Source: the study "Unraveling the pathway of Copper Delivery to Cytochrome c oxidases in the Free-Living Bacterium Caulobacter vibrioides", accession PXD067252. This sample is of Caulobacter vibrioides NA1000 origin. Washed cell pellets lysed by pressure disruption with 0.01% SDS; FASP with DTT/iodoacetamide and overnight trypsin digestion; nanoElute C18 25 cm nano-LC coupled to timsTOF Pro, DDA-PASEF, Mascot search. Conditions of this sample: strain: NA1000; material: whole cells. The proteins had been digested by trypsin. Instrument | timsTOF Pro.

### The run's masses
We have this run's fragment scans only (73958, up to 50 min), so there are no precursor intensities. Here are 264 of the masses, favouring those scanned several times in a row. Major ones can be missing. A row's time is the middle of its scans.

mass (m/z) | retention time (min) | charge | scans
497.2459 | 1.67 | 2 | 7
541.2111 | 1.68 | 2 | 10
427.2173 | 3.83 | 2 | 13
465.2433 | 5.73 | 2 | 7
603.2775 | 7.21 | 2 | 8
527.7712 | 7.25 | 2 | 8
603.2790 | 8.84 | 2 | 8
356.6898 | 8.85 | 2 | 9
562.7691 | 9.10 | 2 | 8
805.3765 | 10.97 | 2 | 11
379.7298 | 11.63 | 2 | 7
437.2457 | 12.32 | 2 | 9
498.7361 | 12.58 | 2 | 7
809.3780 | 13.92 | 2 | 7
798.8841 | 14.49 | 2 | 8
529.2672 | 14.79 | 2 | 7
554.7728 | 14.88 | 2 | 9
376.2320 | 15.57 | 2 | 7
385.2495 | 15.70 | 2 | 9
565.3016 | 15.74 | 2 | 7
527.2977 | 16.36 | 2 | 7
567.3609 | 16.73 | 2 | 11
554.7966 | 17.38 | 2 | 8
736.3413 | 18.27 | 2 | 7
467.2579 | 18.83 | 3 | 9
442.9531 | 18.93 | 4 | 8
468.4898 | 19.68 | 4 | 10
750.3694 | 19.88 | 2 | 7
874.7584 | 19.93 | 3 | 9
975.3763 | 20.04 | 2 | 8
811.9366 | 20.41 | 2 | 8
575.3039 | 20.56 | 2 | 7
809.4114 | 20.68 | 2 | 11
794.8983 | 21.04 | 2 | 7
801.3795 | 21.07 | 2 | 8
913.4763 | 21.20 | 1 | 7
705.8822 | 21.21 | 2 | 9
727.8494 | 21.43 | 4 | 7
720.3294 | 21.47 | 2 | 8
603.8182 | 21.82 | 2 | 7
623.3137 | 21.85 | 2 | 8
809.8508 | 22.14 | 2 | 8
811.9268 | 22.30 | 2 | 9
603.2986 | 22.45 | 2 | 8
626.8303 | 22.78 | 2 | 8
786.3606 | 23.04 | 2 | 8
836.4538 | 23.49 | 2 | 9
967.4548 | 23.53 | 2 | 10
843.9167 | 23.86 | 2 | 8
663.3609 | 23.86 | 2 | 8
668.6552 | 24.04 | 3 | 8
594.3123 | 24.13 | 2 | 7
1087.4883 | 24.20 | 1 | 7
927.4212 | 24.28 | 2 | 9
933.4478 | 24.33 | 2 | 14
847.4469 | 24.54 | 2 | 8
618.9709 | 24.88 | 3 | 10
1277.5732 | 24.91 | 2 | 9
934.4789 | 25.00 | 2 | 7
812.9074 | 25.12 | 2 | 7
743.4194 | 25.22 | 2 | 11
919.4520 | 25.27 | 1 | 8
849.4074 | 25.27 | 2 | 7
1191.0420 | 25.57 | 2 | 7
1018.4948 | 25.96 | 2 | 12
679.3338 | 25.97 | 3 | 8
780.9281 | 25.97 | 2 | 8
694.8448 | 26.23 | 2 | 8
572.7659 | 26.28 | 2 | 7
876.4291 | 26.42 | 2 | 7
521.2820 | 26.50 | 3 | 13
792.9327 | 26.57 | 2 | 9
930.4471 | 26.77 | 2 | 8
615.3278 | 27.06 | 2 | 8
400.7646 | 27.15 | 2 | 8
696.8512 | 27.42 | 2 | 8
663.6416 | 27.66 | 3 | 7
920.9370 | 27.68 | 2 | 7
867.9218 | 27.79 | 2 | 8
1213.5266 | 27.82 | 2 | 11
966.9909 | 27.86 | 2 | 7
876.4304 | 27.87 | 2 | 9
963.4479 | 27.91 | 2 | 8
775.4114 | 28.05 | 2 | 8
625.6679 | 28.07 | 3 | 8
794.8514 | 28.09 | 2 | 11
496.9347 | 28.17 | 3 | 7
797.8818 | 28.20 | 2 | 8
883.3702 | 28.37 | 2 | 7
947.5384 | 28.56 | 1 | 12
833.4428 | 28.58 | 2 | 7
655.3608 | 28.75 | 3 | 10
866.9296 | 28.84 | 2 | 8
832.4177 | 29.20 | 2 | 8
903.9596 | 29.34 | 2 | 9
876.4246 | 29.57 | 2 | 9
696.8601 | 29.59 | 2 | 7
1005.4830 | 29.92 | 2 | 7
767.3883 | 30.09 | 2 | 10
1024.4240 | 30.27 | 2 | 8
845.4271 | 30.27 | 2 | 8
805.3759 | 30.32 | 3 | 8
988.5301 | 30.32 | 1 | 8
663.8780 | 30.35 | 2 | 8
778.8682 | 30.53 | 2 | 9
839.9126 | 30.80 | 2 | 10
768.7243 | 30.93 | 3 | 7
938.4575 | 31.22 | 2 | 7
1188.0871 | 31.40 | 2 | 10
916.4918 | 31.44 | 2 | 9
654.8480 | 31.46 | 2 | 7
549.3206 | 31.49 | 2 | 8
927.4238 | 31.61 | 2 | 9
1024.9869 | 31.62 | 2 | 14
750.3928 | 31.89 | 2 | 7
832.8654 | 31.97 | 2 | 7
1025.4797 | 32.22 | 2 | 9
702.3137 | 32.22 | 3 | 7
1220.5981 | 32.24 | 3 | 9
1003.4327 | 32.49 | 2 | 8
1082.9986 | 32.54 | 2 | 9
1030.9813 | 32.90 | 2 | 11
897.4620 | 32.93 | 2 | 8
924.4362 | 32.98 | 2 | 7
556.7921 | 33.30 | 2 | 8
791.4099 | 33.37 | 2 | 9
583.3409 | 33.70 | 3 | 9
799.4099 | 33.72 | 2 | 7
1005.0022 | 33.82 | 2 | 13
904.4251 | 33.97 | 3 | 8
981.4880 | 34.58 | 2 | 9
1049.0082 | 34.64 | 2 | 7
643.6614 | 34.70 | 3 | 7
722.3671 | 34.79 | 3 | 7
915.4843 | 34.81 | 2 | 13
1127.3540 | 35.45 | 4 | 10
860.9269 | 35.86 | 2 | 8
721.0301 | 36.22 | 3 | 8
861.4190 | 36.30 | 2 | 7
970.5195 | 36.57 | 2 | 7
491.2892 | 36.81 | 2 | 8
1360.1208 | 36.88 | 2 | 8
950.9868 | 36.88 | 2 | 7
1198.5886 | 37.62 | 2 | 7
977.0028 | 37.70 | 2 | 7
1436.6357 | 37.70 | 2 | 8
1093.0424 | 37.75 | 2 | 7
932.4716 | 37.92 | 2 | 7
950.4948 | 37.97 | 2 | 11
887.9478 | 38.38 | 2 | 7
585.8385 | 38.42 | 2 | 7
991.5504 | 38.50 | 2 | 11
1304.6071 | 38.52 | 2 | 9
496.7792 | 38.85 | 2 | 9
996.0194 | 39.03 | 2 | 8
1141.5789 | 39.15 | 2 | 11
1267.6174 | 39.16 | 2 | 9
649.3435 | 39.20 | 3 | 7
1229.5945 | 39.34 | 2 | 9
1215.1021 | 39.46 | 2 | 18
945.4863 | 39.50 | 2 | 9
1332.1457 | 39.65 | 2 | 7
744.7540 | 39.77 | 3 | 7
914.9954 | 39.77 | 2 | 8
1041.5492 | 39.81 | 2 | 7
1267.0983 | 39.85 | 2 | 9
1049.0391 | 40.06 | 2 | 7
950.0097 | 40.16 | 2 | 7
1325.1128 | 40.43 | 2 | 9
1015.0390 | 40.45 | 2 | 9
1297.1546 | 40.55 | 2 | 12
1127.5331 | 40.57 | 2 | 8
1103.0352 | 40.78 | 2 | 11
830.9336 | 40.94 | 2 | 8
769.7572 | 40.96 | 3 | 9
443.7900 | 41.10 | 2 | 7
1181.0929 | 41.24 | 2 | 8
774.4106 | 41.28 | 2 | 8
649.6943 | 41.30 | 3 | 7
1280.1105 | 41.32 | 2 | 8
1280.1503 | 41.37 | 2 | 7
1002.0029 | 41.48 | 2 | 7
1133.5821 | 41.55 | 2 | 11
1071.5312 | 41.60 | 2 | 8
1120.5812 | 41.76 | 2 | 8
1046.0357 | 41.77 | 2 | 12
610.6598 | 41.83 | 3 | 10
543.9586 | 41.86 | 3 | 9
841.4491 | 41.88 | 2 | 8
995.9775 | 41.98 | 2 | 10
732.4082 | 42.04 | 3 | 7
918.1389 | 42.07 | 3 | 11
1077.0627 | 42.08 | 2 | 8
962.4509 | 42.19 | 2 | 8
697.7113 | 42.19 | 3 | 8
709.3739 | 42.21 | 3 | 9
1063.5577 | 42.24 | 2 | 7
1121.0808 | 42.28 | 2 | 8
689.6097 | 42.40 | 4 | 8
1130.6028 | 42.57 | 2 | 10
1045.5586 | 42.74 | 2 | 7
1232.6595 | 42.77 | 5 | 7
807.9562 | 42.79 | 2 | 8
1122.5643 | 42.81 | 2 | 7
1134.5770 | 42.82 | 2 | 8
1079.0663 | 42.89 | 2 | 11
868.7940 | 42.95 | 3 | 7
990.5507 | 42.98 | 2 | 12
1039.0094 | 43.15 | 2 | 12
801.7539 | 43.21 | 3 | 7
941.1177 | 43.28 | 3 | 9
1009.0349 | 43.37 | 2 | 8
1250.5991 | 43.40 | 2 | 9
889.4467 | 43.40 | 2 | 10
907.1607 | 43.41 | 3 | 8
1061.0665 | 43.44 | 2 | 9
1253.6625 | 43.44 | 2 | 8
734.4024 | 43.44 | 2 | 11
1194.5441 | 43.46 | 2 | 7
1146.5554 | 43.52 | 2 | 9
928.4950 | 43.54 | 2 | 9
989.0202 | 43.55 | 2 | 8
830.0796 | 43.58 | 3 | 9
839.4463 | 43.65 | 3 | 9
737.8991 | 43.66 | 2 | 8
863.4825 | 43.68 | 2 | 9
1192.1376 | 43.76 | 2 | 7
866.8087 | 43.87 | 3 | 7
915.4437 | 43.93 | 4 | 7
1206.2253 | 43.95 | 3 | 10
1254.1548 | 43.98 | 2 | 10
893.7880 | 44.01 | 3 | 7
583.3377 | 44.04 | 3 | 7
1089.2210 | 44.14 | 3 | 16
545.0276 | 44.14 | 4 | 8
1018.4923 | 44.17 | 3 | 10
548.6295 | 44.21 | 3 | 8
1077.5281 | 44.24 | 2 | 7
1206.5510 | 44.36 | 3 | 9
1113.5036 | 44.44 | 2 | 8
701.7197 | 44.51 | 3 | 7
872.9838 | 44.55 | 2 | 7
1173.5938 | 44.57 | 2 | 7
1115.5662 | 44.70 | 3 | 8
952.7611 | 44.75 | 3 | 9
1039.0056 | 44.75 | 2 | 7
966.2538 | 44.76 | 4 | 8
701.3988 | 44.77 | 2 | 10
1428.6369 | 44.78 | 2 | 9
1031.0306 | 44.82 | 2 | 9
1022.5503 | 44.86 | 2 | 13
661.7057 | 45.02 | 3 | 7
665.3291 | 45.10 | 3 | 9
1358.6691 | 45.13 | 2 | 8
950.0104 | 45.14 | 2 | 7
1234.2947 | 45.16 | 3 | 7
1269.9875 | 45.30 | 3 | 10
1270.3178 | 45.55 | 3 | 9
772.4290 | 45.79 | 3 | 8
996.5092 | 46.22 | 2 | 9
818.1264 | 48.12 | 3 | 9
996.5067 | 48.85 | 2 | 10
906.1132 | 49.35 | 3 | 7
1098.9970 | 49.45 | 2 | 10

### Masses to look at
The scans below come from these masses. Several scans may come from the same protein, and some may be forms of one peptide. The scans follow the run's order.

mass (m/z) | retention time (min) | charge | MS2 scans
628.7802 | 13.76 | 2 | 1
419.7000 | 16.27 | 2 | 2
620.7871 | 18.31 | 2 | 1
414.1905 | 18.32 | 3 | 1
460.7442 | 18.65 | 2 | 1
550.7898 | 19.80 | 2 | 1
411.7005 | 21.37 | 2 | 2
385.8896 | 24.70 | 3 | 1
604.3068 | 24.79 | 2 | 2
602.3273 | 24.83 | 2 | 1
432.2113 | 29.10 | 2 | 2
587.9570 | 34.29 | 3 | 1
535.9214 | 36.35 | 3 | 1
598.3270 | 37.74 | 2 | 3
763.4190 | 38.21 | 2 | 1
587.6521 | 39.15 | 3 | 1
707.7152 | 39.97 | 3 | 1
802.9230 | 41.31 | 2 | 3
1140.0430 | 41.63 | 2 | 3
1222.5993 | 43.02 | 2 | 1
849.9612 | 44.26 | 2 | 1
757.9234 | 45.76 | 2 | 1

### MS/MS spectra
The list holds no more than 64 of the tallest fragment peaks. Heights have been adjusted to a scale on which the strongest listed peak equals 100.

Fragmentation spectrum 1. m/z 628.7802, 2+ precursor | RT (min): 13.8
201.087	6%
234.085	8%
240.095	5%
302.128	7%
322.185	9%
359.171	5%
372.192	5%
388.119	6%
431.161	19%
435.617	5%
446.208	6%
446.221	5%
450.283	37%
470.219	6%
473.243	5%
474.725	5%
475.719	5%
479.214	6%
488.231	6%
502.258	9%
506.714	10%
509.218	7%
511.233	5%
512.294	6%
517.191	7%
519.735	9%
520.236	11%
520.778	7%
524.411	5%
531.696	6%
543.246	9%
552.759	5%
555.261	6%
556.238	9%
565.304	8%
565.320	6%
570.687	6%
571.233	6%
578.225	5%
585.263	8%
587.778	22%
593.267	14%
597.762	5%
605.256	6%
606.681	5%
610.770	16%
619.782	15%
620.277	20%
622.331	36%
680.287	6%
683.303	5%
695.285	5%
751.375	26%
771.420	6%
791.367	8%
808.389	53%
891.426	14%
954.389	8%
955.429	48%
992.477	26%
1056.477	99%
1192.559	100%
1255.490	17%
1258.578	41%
Plausible peptides:
1. AETM[Oxidation]GEGDFRK (confidence 99%)
Fragment annotation: y9 at 1056.477 | y7 at 808.389 | y8 at 955.429 | y3 at 450.283 | y5 at 622.331 | y9-CH4SO at 992.477 | y6 at 751.375 | parent-NH3^2 at 620.277 | b4-H2O at 431.161 | parent-H2O^2 at 619.782 | y8-CH4SO at 891.426 | y10^2 at 593.267 | y9-NH3^2 at 520.236 | y9-H2O^2 at 519.735 | y4 at 565.304 | y7-NH3 at 791.367 | b6-CH4SO at 571.233 | b2 at 201.087

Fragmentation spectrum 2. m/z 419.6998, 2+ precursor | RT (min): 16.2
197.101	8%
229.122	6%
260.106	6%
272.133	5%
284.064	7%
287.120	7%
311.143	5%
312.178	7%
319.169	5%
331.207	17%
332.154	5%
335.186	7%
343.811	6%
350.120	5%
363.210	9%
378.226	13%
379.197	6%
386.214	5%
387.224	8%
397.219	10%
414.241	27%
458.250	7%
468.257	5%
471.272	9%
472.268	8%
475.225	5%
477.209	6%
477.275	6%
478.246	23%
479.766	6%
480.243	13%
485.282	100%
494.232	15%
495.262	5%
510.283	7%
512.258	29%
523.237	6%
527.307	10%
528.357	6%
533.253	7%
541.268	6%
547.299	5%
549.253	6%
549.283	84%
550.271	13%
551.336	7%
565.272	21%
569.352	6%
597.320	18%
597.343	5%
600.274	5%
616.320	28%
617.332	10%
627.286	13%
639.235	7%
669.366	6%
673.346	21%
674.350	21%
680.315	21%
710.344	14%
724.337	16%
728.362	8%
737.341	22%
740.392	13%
Plausible peptides:
1. TGMAM[Oxidation]VGR (confidence 99%)
Fragment annotation: y5-CH4SO at 485.282 | y5 at 549.283 | y6-CH4SO at 616.320 | y4 at 478.246 | y7 at 737.341 | y7-CH4SO at 673.346 | y6 at 680.315 | y3 at 331.207 | int(GMA) at 260.106 | int(MAM[Oxidation]) at 350.120 | y6-NH3^2 at 332.154

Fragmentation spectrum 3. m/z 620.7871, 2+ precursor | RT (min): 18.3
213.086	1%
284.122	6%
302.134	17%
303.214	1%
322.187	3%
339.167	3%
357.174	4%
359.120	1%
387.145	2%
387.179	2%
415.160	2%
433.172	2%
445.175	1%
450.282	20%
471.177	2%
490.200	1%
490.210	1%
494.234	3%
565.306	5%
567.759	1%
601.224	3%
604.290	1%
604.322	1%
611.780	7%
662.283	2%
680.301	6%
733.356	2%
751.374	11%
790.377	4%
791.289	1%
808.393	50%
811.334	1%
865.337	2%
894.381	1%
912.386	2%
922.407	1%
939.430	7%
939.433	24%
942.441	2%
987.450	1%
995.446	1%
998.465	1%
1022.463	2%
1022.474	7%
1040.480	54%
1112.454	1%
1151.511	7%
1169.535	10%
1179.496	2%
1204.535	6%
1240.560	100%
Relative to scan 1, this peptide measures about 15.99 Da lighter. The peaks in common include scan 1's y3, y4, y6 and y7. Moved by the same mass: that scan's y8 to 939.433, y9 to 1040.480.
Plausible peptides:
1. AETMGEGDFRK (confidence 99%)
Fragment annotation: parent at 1240.560 | y9 at 1040.480 | y7 at 808.393 | y8 at 939.433 | y3 at 450.282 | b3 at 302.134 | y6 at 751.374 | y10 at 1169.535 | y9-H2O at 1022.474 | y10-H2O at 1151.511 | parent-H2O^2 at 611.780 | b3-H2O at 284.122 | y4 at 565.306 | y7-H2O at 790.377 | b6-H2O at 601.224 | y6-H2O at 733.356 | b4-H2O at 415.160 | b4 at 433.172 | y5-H2O at 604.322 | y2 at 303.214 | y8-NH3 at 922.407 | b5 at 490.200 | b8 at 791.289 | int(GEGD) at 359.120

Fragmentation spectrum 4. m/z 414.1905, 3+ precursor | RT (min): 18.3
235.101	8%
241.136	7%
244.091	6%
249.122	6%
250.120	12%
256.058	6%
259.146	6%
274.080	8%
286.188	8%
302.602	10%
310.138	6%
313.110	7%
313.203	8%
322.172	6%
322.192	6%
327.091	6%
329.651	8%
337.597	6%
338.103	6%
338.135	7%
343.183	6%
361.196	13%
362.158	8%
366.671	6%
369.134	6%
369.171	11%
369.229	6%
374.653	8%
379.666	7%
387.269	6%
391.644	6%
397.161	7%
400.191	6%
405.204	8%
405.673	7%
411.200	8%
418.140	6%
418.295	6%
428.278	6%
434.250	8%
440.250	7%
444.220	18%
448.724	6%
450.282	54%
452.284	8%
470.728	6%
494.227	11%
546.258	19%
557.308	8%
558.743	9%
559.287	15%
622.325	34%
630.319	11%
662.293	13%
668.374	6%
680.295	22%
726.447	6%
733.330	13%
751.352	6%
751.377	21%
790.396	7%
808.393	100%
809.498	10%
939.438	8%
The same neutral mass as scan 3, in a different charge state and at about the same time. Recurring here: scan 3's y3, y6, y7 and y8.
Plausible peptides:
1. AETMGEGDFRK (confidence 99%)
Fragment annotation: y7 at 808.393 | y3 at 450.282 | y5 at 622.325 | y6 at 751.377 | y2-NH3 at 286.188 | y8 at 939.438 | y7-H2O at 790.396 | int(GEG) at 244.091

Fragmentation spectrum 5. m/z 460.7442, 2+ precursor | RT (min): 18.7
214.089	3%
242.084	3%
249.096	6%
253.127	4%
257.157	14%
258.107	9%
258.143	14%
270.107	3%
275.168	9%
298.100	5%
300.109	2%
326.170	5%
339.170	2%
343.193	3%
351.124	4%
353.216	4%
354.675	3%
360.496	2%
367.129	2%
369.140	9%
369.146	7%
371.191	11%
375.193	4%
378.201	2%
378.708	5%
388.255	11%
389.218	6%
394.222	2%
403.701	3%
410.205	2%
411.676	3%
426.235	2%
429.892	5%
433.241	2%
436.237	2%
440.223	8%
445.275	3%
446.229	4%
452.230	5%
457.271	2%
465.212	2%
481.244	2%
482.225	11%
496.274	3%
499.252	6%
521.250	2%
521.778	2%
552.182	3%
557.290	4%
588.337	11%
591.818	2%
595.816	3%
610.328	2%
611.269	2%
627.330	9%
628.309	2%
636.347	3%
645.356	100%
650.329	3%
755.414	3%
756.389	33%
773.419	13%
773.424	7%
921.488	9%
Plausible peptides:
1. FQGEALQK (confidence 99%)
Fragment annotation: y6 at 645.356 | y7-NH3 at 756.389 | y2-NH3 at 258.143 | y7 at 773.419 | y3 at 388.255 | int(GEAL) at 371.191 | y5 at 588.337 | int(GEA) at 258.107 | y2 at 275.168 | parent-NH3^2 at 452.230 | y7-H2O at 755.414 | b6-H2O at 628.309 | y7-H2O^2 at 378.201

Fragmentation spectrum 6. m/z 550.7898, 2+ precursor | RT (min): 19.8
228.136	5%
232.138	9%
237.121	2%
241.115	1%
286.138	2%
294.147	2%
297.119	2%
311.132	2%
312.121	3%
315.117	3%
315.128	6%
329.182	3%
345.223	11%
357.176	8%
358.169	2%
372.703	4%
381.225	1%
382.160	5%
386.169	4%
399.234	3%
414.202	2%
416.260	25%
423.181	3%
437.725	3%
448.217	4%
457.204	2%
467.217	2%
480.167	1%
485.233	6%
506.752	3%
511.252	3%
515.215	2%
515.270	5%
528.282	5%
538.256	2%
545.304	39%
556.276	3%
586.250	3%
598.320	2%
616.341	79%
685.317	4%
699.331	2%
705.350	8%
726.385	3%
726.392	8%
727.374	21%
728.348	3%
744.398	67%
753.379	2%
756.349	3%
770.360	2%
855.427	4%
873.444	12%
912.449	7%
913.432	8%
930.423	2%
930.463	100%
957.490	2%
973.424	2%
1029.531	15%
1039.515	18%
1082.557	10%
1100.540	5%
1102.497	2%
Plausible peptides:
1. AVGEQAEAIGR (confidence 99%)
Fragment annotation: y9 at 930.463 | y6 at 616.341 | y7 at 744.398 | y5 at 545.304 | y4 at 416.260 | y7-NH3 at 727.374 | y10 at 1029.531 | y8 at 873.444 | y3 at 345.223 | y2 at 232.138 | b4 at 357.176 | y9-NH3 at 913.432 | y7-H2O at 726.392 | y9-H2O at 912.449 | int(GEQ) at 315.128 | b5 at 485.233 | b3 at 228.136 | y10^2 at 515.270 | y5-NH3 at 528.282 | int(GEQA) at 386.169 | b7 at 685.317 | y7^2 at 372.703 | y8-H2O at 855.427 | y10-NH3^2 at 506.752 | a4 at 329.182 | b6 at 556.276 | b8 at 756.349 | y4-NH3 at 399.234 | int(VGE) at 286.138 | int(GEQ-H2O) at 297.119 | b6-H2O at 538.256

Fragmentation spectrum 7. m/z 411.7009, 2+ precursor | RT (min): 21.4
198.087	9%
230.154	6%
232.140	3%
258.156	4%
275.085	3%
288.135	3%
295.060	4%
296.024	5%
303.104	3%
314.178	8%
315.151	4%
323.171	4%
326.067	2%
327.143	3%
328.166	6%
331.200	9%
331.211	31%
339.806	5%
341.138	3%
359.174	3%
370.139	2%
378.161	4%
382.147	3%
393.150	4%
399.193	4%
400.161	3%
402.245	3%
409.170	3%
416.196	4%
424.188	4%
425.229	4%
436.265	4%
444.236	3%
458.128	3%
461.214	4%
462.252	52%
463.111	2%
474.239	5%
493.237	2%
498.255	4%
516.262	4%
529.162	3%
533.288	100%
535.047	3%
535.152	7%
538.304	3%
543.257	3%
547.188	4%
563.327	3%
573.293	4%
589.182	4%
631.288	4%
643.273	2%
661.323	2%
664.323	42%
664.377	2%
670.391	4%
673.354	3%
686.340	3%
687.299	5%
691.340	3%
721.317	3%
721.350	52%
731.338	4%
Relative to scan 2, this peptide measures about 16.00 Da lighter. The peaks in common include scan 2's y3. Shifted by that mass: that scan's y4 to 462.252, y5 to 533.288, y6 to 664.323, y7 to 721.350.
Plausible peptides:
1. TGMAMVGR (confidence 99%)
Fragment annotation: y5 at 533.288 | y7 at 721.350 | y4 at 462.252 | y6 at 664.323 | y3 at 331.211 | y3-NH3 at 314.178 | y5-NH3 at 516.262 | y2 at 232.140 | int(AMVG) at 359.174 | y4-H2O at 444.236

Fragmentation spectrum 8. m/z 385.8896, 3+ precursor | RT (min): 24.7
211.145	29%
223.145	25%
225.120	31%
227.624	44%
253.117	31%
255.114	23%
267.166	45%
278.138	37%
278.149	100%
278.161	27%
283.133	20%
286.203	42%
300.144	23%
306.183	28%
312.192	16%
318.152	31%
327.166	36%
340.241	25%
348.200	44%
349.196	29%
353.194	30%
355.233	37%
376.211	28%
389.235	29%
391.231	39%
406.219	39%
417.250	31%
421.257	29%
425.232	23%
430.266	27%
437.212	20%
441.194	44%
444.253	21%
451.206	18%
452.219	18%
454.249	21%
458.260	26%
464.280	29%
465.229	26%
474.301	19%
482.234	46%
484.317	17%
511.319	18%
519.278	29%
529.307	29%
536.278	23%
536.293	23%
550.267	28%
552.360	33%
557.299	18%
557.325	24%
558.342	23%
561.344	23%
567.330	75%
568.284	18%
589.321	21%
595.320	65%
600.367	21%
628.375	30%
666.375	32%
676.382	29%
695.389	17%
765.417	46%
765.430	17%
Plausible peptides:
1. HKSEIVAIMK (confidence 98%)
Fragment annotation: y2 at 278.149 | b5 at 595.320 | b4 at 482.234 | y3 at 391.231 | b3 at 353.194 | b6-H2O at 676.382 | y5 at 561.344 | b7 at 765.430

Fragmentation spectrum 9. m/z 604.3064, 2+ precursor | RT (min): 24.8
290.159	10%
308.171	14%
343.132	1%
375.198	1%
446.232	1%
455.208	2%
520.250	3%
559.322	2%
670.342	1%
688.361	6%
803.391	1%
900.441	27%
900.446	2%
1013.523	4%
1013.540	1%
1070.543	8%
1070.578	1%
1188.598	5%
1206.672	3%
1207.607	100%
Plausible peptides:
1. HGLPDEIAAER (confidence 99%)
Fragment annotation: parent at 1207.607 | y8 at 900.441 | b3 at 308.171 | b3-H2O at 290.159 | y10 at 1070.543 | y6 at 688.361 | y9 at 1013.523 | b5 at 520.250 | y5 at 559.322 | y4 at 446.232 | y3 at 375.198 | y7 at 803.391

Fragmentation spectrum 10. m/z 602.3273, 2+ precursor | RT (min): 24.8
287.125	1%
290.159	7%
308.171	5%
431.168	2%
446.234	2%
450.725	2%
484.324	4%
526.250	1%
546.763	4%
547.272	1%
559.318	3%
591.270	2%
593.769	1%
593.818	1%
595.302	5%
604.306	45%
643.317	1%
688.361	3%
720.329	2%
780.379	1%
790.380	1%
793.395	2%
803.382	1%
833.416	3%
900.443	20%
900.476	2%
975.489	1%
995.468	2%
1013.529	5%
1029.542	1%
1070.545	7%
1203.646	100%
Plausible peptides:
1. FRTGEELPVR (confidence 90%)
Fragment annotation: parent at 1203.646 | y4 at 484.324 | b7 at 833.416 | b6 at 720.329 | y8 at 900.476 | parent-NH3^2 at 593.818 | b9 at 1029.542

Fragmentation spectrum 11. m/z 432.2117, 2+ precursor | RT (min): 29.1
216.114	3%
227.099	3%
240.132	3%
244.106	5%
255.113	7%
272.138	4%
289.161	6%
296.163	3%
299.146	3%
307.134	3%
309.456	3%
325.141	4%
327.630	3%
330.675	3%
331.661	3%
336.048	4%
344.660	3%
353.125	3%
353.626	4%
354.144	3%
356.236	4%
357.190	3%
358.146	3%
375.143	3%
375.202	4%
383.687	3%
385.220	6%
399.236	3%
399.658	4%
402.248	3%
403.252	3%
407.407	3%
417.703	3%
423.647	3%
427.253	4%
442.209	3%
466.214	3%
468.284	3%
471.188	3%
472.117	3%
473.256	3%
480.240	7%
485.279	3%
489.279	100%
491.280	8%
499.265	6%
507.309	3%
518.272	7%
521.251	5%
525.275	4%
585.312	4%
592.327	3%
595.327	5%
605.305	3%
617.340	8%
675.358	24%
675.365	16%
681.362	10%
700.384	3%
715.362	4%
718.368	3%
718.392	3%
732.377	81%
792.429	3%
Plausible peptides:
1. MGWSINR (confidence 99%)
Fragment annotation: y4 at 489.279 | y6 at 732.377 | y5 at 675.358 | y2 at 289.161 | y3-NH3 at 385.220 | int(GW) at 244.106 | y2-NH3 at 272.138 | y6-NH3 at 715.362 | y3 at 402.248 | int(GW-CO) at 216.114 | b3 at 375.143

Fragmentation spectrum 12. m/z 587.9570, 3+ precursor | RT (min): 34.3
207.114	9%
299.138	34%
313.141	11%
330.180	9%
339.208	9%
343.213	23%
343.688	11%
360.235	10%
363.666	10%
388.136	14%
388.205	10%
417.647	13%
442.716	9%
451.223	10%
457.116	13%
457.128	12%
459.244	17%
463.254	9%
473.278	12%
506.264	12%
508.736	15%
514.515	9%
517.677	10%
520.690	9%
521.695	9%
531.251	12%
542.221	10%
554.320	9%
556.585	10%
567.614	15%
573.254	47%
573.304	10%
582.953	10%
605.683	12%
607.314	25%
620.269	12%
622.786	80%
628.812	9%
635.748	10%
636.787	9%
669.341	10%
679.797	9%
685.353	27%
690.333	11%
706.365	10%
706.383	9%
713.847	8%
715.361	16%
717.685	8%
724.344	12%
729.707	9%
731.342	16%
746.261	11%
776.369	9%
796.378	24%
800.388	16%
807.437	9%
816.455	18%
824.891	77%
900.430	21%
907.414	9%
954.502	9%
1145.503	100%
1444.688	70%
Plausible peptides:
1. LGFSLVEDTDMGHGKR (confidence 99%)
Fragment annotation: y10 at 1145.503 | y11^2 at 622.786 | y15^2 at 824.891 | y13 at 1444.688 | y10^2 at 573.254 | y6 at 685.353 | y14^2 at 796.378 | y3-NH3 at 343.213 | y7 at 800.388 | y9^2 at 508.736 | y8^2 at 451.223 | y3 at 360.235 | y5 at 554.320 | y13-H2O^2 at 713.847

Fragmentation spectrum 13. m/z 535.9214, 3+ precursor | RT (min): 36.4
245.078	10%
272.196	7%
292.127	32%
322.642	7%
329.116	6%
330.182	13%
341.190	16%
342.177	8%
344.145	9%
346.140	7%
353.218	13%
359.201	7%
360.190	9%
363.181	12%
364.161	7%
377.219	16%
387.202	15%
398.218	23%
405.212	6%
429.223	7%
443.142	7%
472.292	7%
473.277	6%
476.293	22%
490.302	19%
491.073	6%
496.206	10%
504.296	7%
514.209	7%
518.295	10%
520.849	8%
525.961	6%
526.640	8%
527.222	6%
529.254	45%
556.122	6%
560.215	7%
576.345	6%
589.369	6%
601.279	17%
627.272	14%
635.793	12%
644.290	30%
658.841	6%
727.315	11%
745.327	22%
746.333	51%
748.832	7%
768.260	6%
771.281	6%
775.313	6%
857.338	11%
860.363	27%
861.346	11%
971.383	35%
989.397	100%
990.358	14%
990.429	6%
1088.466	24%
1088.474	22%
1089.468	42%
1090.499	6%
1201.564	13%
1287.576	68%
Against scan 12, this peptide measures about 156.11 Da lighter. Shifted by that mass: that scan's y5 to 398.218 (y4 here), y6 to 529.254 (y5 here), y10 to 989.397 (y9 here).
Plausible peptides:
1. LGFSLVEDTDMGHGK (confidence 99%)
Fragment annotation: y9 at 989.397 | y5 at 529.254 | y9-H2O at 971.383 | int(GFS) at 292.127 | y8 at 860.363 | y10 at 1088.466 | y4 at 398.218 | y7 at 745.327 | a5 at 490.302 | y11^2 at 601.279 | a4 at 377.219 | y3 at 341.190 | b4-H2O at 387.202 | y12-H2O^2 at 635.793 | y7-H2O at 727.315 | b5 at 518.295 | int(ED) at 245.078 | int(VED) at 344.145 | y6^2 at 322.642 | y7-H2O^2 at 364.161 | b4 at 405.212

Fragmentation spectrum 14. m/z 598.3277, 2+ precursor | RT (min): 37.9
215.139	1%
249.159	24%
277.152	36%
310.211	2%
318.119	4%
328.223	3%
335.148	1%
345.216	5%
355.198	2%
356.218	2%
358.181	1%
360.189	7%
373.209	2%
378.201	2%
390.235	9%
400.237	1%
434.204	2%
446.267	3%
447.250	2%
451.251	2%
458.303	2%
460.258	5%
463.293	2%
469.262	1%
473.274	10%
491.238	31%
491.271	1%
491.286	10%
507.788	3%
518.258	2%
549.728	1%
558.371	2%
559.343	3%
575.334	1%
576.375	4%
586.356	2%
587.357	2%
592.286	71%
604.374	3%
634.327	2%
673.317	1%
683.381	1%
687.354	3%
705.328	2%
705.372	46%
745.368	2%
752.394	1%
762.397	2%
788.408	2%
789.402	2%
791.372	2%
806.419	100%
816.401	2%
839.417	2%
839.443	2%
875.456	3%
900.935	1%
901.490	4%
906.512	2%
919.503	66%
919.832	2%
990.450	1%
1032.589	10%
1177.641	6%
Plausible peptides:
1. YLITLTGVC[Carbamidomethyl]R (confidence 99%)
Fragment annotation: y7 at 806.419 | y5 at 592.286 | y8 at 919.503 | y6 at 705.372 | b2 at 277.152 | y4 at 491.238 | a2 at 249.159 | b4-H2O at 473.274 | y9 at 1032.589 | b4 at 491.286 | b3 at 390.235 | y8^2 at 460.258 | y2-NH3 at 318.119 | y8-H2O at 901.490 | a5 at 576.375 | int(LIT) at 328.223 | b5 at 604.374 | y6-H2O at 687.354 | y9-H2O^2 at 507.788 | y7-NH3 at 789.402 | int(TLTG) at 373.209 | a4 at 463.293 | int(LIT-H2O) at 310.211 | b5-H2O at 586.356 | y8-H2O^2 at 451.251 | y7-H2O at 788.408 | y2 at 335.148 | int(IT) at 215.139

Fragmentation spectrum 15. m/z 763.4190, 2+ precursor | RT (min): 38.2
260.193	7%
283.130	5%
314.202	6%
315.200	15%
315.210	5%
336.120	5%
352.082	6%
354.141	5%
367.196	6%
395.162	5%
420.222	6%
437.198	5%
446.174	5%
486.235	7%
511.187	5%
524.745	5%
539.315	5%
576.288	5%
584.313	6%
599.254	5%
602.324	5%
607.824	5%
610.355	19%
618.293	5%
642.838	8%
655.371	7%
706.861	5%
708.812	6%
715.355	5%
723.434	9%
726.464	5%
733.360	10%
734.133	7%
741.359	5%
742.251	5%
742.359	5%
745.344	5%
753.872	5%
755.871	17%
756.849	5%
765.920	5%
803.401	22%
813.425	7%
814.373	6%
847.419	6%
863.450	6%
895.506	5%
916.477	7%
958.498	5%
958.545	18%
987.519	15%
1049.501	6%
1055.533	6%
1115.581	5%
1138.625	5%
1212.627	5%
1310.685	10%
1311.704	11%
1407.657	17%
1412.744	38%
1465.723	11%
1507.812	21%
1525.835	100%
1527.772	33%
Plausible peptides:
1. ITVPLVQPVM[Oxidation]AADR (confidence 90%)
Fragment annotation: parent at 1525.835 | y13 at 1412.744 | y12 at 1311.704 | b3 at 314.202 | y10 at 1115.581 | y11 at 1212.627

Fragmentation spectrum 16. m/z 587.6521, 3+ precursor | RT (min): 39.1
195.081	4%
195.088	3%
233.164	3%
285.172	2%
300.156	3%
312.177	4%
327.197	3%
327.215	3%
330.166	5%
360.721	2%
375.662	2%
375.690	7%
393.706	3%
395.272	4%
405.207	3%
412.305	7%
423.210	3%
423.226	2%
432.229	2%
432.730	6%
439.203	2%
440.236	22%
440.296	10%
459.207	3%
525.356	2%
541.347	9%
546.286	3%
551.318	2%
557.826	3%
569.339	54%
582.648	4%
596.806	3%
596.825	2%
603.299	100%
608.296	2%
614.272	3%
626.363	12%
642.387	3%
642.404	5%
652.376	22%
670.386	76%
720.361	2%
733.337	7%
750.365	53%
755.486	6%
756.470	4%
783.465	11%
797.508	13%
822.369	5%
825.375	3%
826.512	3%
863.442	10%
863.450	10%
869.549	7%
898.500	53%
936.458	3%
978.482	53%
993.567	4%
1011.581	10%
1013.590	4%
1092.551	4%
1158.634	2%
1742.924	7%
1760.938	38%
Plausible peptides:
1. RLGIETIDLFYQHR (confidence 99%)
Fragment annotation: y4 at 603.299 | b6 at 670.386 | b5 at 569.339 | y7 at 978.482 | y5 at 750.365 | b8 at 898.500 | parent at 1760.938 | b6-H2O at 652.376 | y3 at 440.236 | b7 at 783.465 | b4 at 440.296 | b9 at 1011.581 | y6 at 863.450 | a5 at 541.347 | y5-NH3 at 733.337 | y5^2 at 375.690 | a4 at 412.305 | int(TID) at 330.166 | b9-H2O at 993.567 | y2 at 312.177 | y3-NH3 at 423.210 | b3 at 327.215 | int(GIE) at 300.156 | int(ETID) at 459.207 | y9^2 at 596.806 | y8^2 at 546.286 | b5^2 at 285.172 | b10 at 1158.634 | y6^2 at 432.229

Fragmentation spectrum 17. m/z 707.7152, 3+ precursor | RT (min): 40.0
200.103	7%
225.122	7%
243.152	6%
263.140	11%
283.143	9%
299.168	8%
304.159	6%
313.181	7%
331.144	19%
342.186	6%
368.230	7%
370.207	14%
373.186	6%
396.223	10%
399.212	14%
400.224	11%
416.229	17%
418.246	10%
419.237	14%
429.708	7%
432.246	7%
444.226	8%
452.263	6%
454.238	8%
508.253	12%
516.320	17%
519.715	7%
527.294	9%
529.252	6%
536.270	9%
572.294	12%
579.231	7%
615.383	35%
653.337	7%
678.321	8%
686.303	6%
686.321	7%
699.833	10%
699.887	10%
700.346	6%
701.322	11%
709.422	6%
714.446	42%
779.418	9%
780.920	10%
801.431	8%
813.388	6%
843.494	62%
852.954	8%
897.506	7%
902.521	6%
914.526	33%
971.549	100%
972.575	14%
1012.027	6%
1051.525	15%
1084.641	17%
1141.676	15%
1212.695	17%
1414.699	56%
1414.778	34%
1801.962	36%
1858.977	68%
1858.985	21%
Plausible peptides:
1. VYGPFANEELVGQGLKPFR (confidence 45%)
Fragment annotation: y16 at 1801.962 | y17 at 1858.985 | y3 at 419.237 | b2 at 263.140 | y14^2 at 779.418 | y15^2 at 852.954 | y8 at 902.521

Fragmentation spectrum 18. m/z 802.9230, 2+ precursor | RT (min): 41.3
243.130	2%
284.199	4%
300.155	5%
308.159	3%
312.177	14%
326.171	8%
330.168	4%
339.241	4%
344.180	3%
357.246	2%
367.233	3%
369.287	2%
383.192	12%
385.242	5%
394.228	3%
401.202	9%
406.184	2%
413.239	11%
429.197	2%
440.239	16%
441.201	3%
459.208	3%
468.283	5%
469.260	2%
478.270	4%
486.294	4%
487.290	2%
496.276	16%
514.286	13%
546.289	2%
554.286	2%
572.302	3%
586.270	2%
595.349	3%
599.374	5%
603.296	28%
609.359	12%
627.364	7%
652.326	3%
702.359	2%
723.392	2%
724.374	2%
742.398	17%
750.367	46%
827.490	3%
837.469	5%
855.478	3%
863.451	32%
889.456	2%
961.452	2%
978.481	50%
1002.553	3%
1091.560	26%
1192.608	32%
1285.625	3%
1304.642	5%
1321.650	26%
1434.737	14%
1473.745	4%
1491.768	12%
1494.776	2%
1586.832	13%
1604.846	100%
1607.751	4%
Compared with scan 16, this peptide measures about 156.10 Da lighter. The peaks in common include that scan's y2, y3, y4, y5, y6, y7 and y8^2. Shifted by that mass: scan 16's b4 to 284.199 (b3 here), b5 to 413.239 (b4 here), b6 to 514.286 (b5 here), b7 to 627.364 (b6 here), b8 to 742.398 (b7 here).
Plausible peptides:
1. LGIETIDLFYQHR (confidence 99%)
Fragment annotation: parent at 1604.846 | y7 at 978.481 | y5 at 750.367 | y6 at 863.451 | y9 at 1192.608 | y4 at 603.296 | y10 at 1321.650 | y8 at 1091.560 | b7 at 742.398 | y3 at 440.239 | b5-H2O at 496.276 | y11 at 1434.737 | y2 at 312.177 | b5 at 514.286 | y12 at 1491.768 | b6-H2O at 609.359 | b4 at 413.239 | int(GIET) at 401.202 | int(IET-H2O) at 326.171 | b6 at 627.364 | a6 at 599.374 | a4 at 385.242 | b8-H2O at 837.469 | y10-NH3 at 1304.642 | int(GIE) at 300.155 | a5 at 486.294 | b3 at 284.199 | y12-H2O at 1473.745 | int(TID) at 330.168 | y10-H2O^2 at 652.326 | b8 at 855.478 | b9 at 1002.553 | int(IET) at 344.180 | int(ETID) at 459.208 | a8 at 827.490 | y7-NH3 at 961.452 | b7-H2O at 724.374 | y8^2 at 546.289 | y4-NH3 at 586.270

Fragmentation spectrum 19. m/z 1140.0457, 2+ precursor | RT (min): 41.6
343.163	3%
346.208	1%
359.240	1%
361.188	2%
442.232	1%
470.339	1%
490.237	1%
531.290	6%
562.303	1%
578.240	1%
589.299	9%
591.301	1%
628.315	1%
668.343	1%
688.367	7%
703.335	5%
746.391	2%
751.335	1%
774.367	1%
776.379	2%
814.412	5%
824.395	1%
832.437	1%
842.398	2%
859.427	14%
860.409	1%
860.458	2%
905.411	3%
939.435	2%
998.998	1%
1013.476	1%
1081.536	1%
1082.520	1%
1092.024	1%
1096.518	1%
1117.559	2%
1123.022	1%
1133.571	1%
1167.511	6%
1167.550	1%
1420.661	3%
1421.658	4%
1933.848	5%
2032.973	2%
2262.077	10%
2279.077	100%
Plausible peptides:
1. VFVGGEVGNPGVFDMAGDGDALR (confidence 99%)
Fragment annotation: parent at 2279.077 | b9 at 859.427 | b6 at 589.299 | b7 at 688.367 | y5 at 531.290 | y11 at 1167.511 | y20 at 1933.848 | y7 at 703.335 | y14 M+1 at 1421.658 | y9 at 905.411 | int(VGGE) at 343.163 | y14 at 1420.661 | b9-NH3 at 842.398 | int(FVGG) at 361.188 | y21 at 2032.973 | y8 at 774.367 | b3 at 346.208 | y3 at 359.240 | y6-H2O at 628.315

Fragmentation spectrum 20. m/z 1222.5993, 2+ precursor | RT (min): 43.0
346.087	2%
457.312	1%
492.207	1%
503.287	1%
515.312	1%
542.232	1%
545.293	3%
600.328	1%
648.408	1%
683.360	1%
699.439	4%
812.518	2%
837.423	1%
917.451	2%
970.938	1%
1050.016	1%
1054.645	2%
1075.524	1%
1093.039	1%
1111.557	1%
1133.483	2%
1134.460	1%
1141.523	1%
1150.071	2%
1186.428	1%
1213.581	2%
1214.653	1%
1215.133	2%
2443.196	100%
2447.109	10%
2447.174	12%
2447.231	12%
Plausible peptides:
1. KATLTALLEIDAAGGDDDEPTSIQ (confidence 90%)
Fragment annotation: b7 at 699.439 | y5 at 545.293 | b8 at 812.518 | b10 at 1054.645 | parent-H2O^2 at 1213.581 | b22^2 at 1093.039 | b5 at 515.312

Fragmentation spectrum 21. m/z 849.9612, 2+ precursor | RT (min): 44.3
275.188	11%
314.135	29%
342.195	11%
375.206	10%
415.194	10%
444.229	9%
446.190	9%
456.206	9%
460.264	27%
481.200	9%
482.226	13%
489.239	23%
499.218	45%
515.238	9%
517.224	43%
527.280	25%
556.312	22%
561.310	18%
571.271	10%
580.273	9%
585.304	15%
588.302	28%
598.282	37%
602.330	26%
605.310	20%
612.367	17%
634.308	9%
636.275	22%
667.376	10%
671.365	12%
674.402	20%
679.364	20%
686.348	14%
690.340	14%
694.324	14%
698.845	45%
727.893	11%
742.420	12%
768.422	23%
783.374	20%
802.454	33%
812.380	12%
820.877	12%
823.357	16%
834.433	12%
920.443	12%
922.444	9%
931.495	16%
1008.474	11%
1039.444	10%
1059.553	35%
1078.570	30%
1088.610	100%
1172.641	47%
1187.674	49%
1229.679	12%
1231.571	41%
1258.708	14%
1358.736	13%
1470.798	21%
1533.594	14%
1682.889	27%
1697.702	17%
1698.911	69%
Plausible peptides:
1. IDIGQLQEQLTWVR (confidence 99%)
Fragment annotation: parent at 1698.911 | y9 at 1172.641 | y8 at 1059.553 | y6 at 802.454 | y3 at 460.264 | b5 at 527.280 | b7 at 768.422 | y12 at 1470.798 | y5 at 674.402 | y11^2 at 679.364 | y4 at 561.310 | y7 at 931.495

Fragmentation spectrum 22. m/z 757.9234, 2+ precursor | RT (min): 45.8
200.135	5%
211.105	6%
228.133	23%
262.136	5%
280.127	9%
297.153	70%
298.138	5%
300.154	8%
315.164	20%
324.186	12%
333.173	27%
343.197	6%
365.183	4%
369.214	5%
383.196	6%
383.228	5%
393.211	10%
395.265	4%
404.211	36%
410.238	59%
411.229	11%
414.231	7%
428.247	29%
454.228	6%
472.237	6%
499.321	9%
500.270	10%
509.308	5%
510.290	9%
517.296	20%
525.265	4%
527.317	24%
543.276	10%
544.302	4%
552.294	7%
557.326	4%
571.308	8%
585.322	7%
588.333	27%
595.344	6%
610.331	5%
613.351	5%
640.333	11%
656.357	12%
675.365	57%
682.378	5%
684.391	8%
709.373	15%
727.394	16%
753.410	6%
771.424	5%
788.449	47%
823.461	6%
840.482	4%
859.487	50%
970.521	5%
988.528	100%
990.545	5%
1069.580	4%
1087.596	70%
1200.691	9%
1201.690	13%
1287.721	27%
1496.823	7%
Plausible peptides:
1. NLSLVEALSAIAADK (confidence 99%)
Fragment annotation: y10 at 988.528 | y11 at 1087.596 | b3-H2O at 297.153 | b4-H2O at 410.238 | y7 at 675.365 | y9 at 859.487 | y8 at 788.449 | y4 at 404.211 | b4 at 428.247 | y6 at 588.333 | y3 at 333.173 | y13 at 1287.721 | b5 at 527.317 | b2 at 228.133 | b3 at 315.164 | y5 at 517.296 | b7 at 727.394 | y12 M+1 at 1201.690 | b6 at 656.357 | b4-NH3 at 411.229 | y5-NH3 at 500.270 | a5 at 499.321 | y12 at 1200.691 | b5-NH3 at 510.290 | y6-NH3 at 571.308 | int(VEA) at 300.154 | int(ALSA) at 343.197 | b2-NH3 at 211.105 | b8-NH3 at 823.461 | y8-NH3 at 771.424 | a2 at 200.135 | b3-NH3 at 298.138 | y2 at 262.136 | y10-H2O at 970.521 | b5-H2O at 509.308 | b8 at 840.482 | y11-H2O at 1069.580 | y11^2 at 544.302

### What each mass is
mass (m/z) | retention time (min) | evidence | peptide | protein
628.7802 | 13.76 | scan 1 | AETM[Oxidation]GEGDFRK | Aldo/keto reductase family protein (A0A0H3CCD3)
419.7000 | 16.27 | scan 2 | TGMAM[Oxidation]VGR | Aldo/keto reductase family protein (A0A0H3CCD3)
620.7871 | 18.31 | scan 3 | AETMGEGDFRK | Aldo/keto reductase family protein (A0A0H3CCD3)
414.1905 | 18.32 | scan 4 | AETMGEGDFRK | Aldo/keto reductase family protein (A0A0H3CCD3)
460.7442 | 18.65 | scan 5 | FQGEALQK | Aldo/keto reductase family protein (A0A0H3CCD3)
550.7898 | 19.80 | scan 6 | AVGEQAEAIGR | Glyoxalase family protein (A0A0H3C868)
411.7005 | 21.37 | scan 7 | TGMAMVGR | Aldo/keto reductase family protein (A0A0H3CCD3)
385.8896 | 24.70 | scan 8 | HKSEIVAIMK | IclR family HTH transcriptional regulator (A0A0H3C8F4)
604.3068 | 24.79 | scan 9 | HGLPDEIAAER | DUF4112 domain-containing protein (A0A0H3CAI2)
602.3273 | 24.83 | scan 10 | FRTGEELPVR | Lon endopeptidase-related protein (A0A0H3C586)
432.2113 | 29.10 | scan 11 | MGWSINR | Major facilitator superfamily transporter (A0A0H3C8B3)
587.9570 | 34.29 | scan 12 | LGFSLVEDTDMGHGKR | Glyoxalase family protein (A0A0H3C868)
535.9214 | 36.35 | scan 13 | LGFSLVEDTDMGHGK | Glyoxalase family protein (A0A0H3C868)
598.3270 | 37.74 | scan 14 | YLITLTGVC[Carbamidomethyl]R | Lon endopeptidase-related protein (A0A0H3C586)
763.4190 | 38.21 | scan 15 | ITVPLVQPVM[Oxidation]AADR | hfsD
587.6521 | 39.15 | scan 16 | RLGIETIDLFYQHR | Aldo/keto reductase family protein (A0A0H3CCD3)
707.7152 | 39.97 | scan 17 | VYGPFANEELVGQGLKPFR (only a guess) | Aldo/keto reductase family protein (A0A0H3CCD3), if the peptide is right
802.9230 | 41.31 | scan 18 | LGIETIDLFYQHR | Aldo/keto reductase family protein (A0A0H3CCD3)
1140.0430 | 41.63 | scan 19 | VFVGGEVGNPGVFDMAGDGDALR | hfsD
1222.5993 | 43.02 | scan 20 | KATLTALLEIDAAGGDDDEPTSIQ | Lon endopeptidase-related protein (A0A0H3C586)
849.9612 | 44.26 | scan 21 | IDIGQLQEQLTWVR | IclR family HTH transcriptional regulator (A0A0H3C8F4)
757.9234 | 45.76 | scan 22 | NLSLVEALSAIAADK | Aldo/keto reductase family protein (A0A0H3CCD3)

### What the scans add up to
- Scans 1, 2, 3, 4, 5, 7, 16, 18 and 22: 6 peptides of Aldo/keto reductase family protein (CCNA_03097, A0A0H3CCD3). These scans cover residues 118-131, 222-232, 237-259 and 326-333 of its 333 residues. Scan 17 may belong here too.
- Scans 6, 12 and 13: 3 peptides of Glyoxalase family protein (CCNA_02101, A0A0H3C868). These scans cover residues 26-41 and 59-69 of its 128 residues.
- Scans 8 and 21: 2 peptides of IclR family HTH transcriptional regulator (CCNA_01888, A0A0H3C8F4). These scans cover residues 172-185 and 230-239 of its 257 residues.
- Scans 10, 14 and 20: 3 peptides of Lon endopeptidase-related protein (CCNA_00108, A0A0H3C586). These scans cover residues 94-113 and 202-225 of its 225 residues.
- Scans 15 and 19: 2 peptides of Polysaccharide secretin protein hfsD (hfsD, A0A0H3C9A5). These scans cover residues 86-99 and 133-155 of its 246 residues.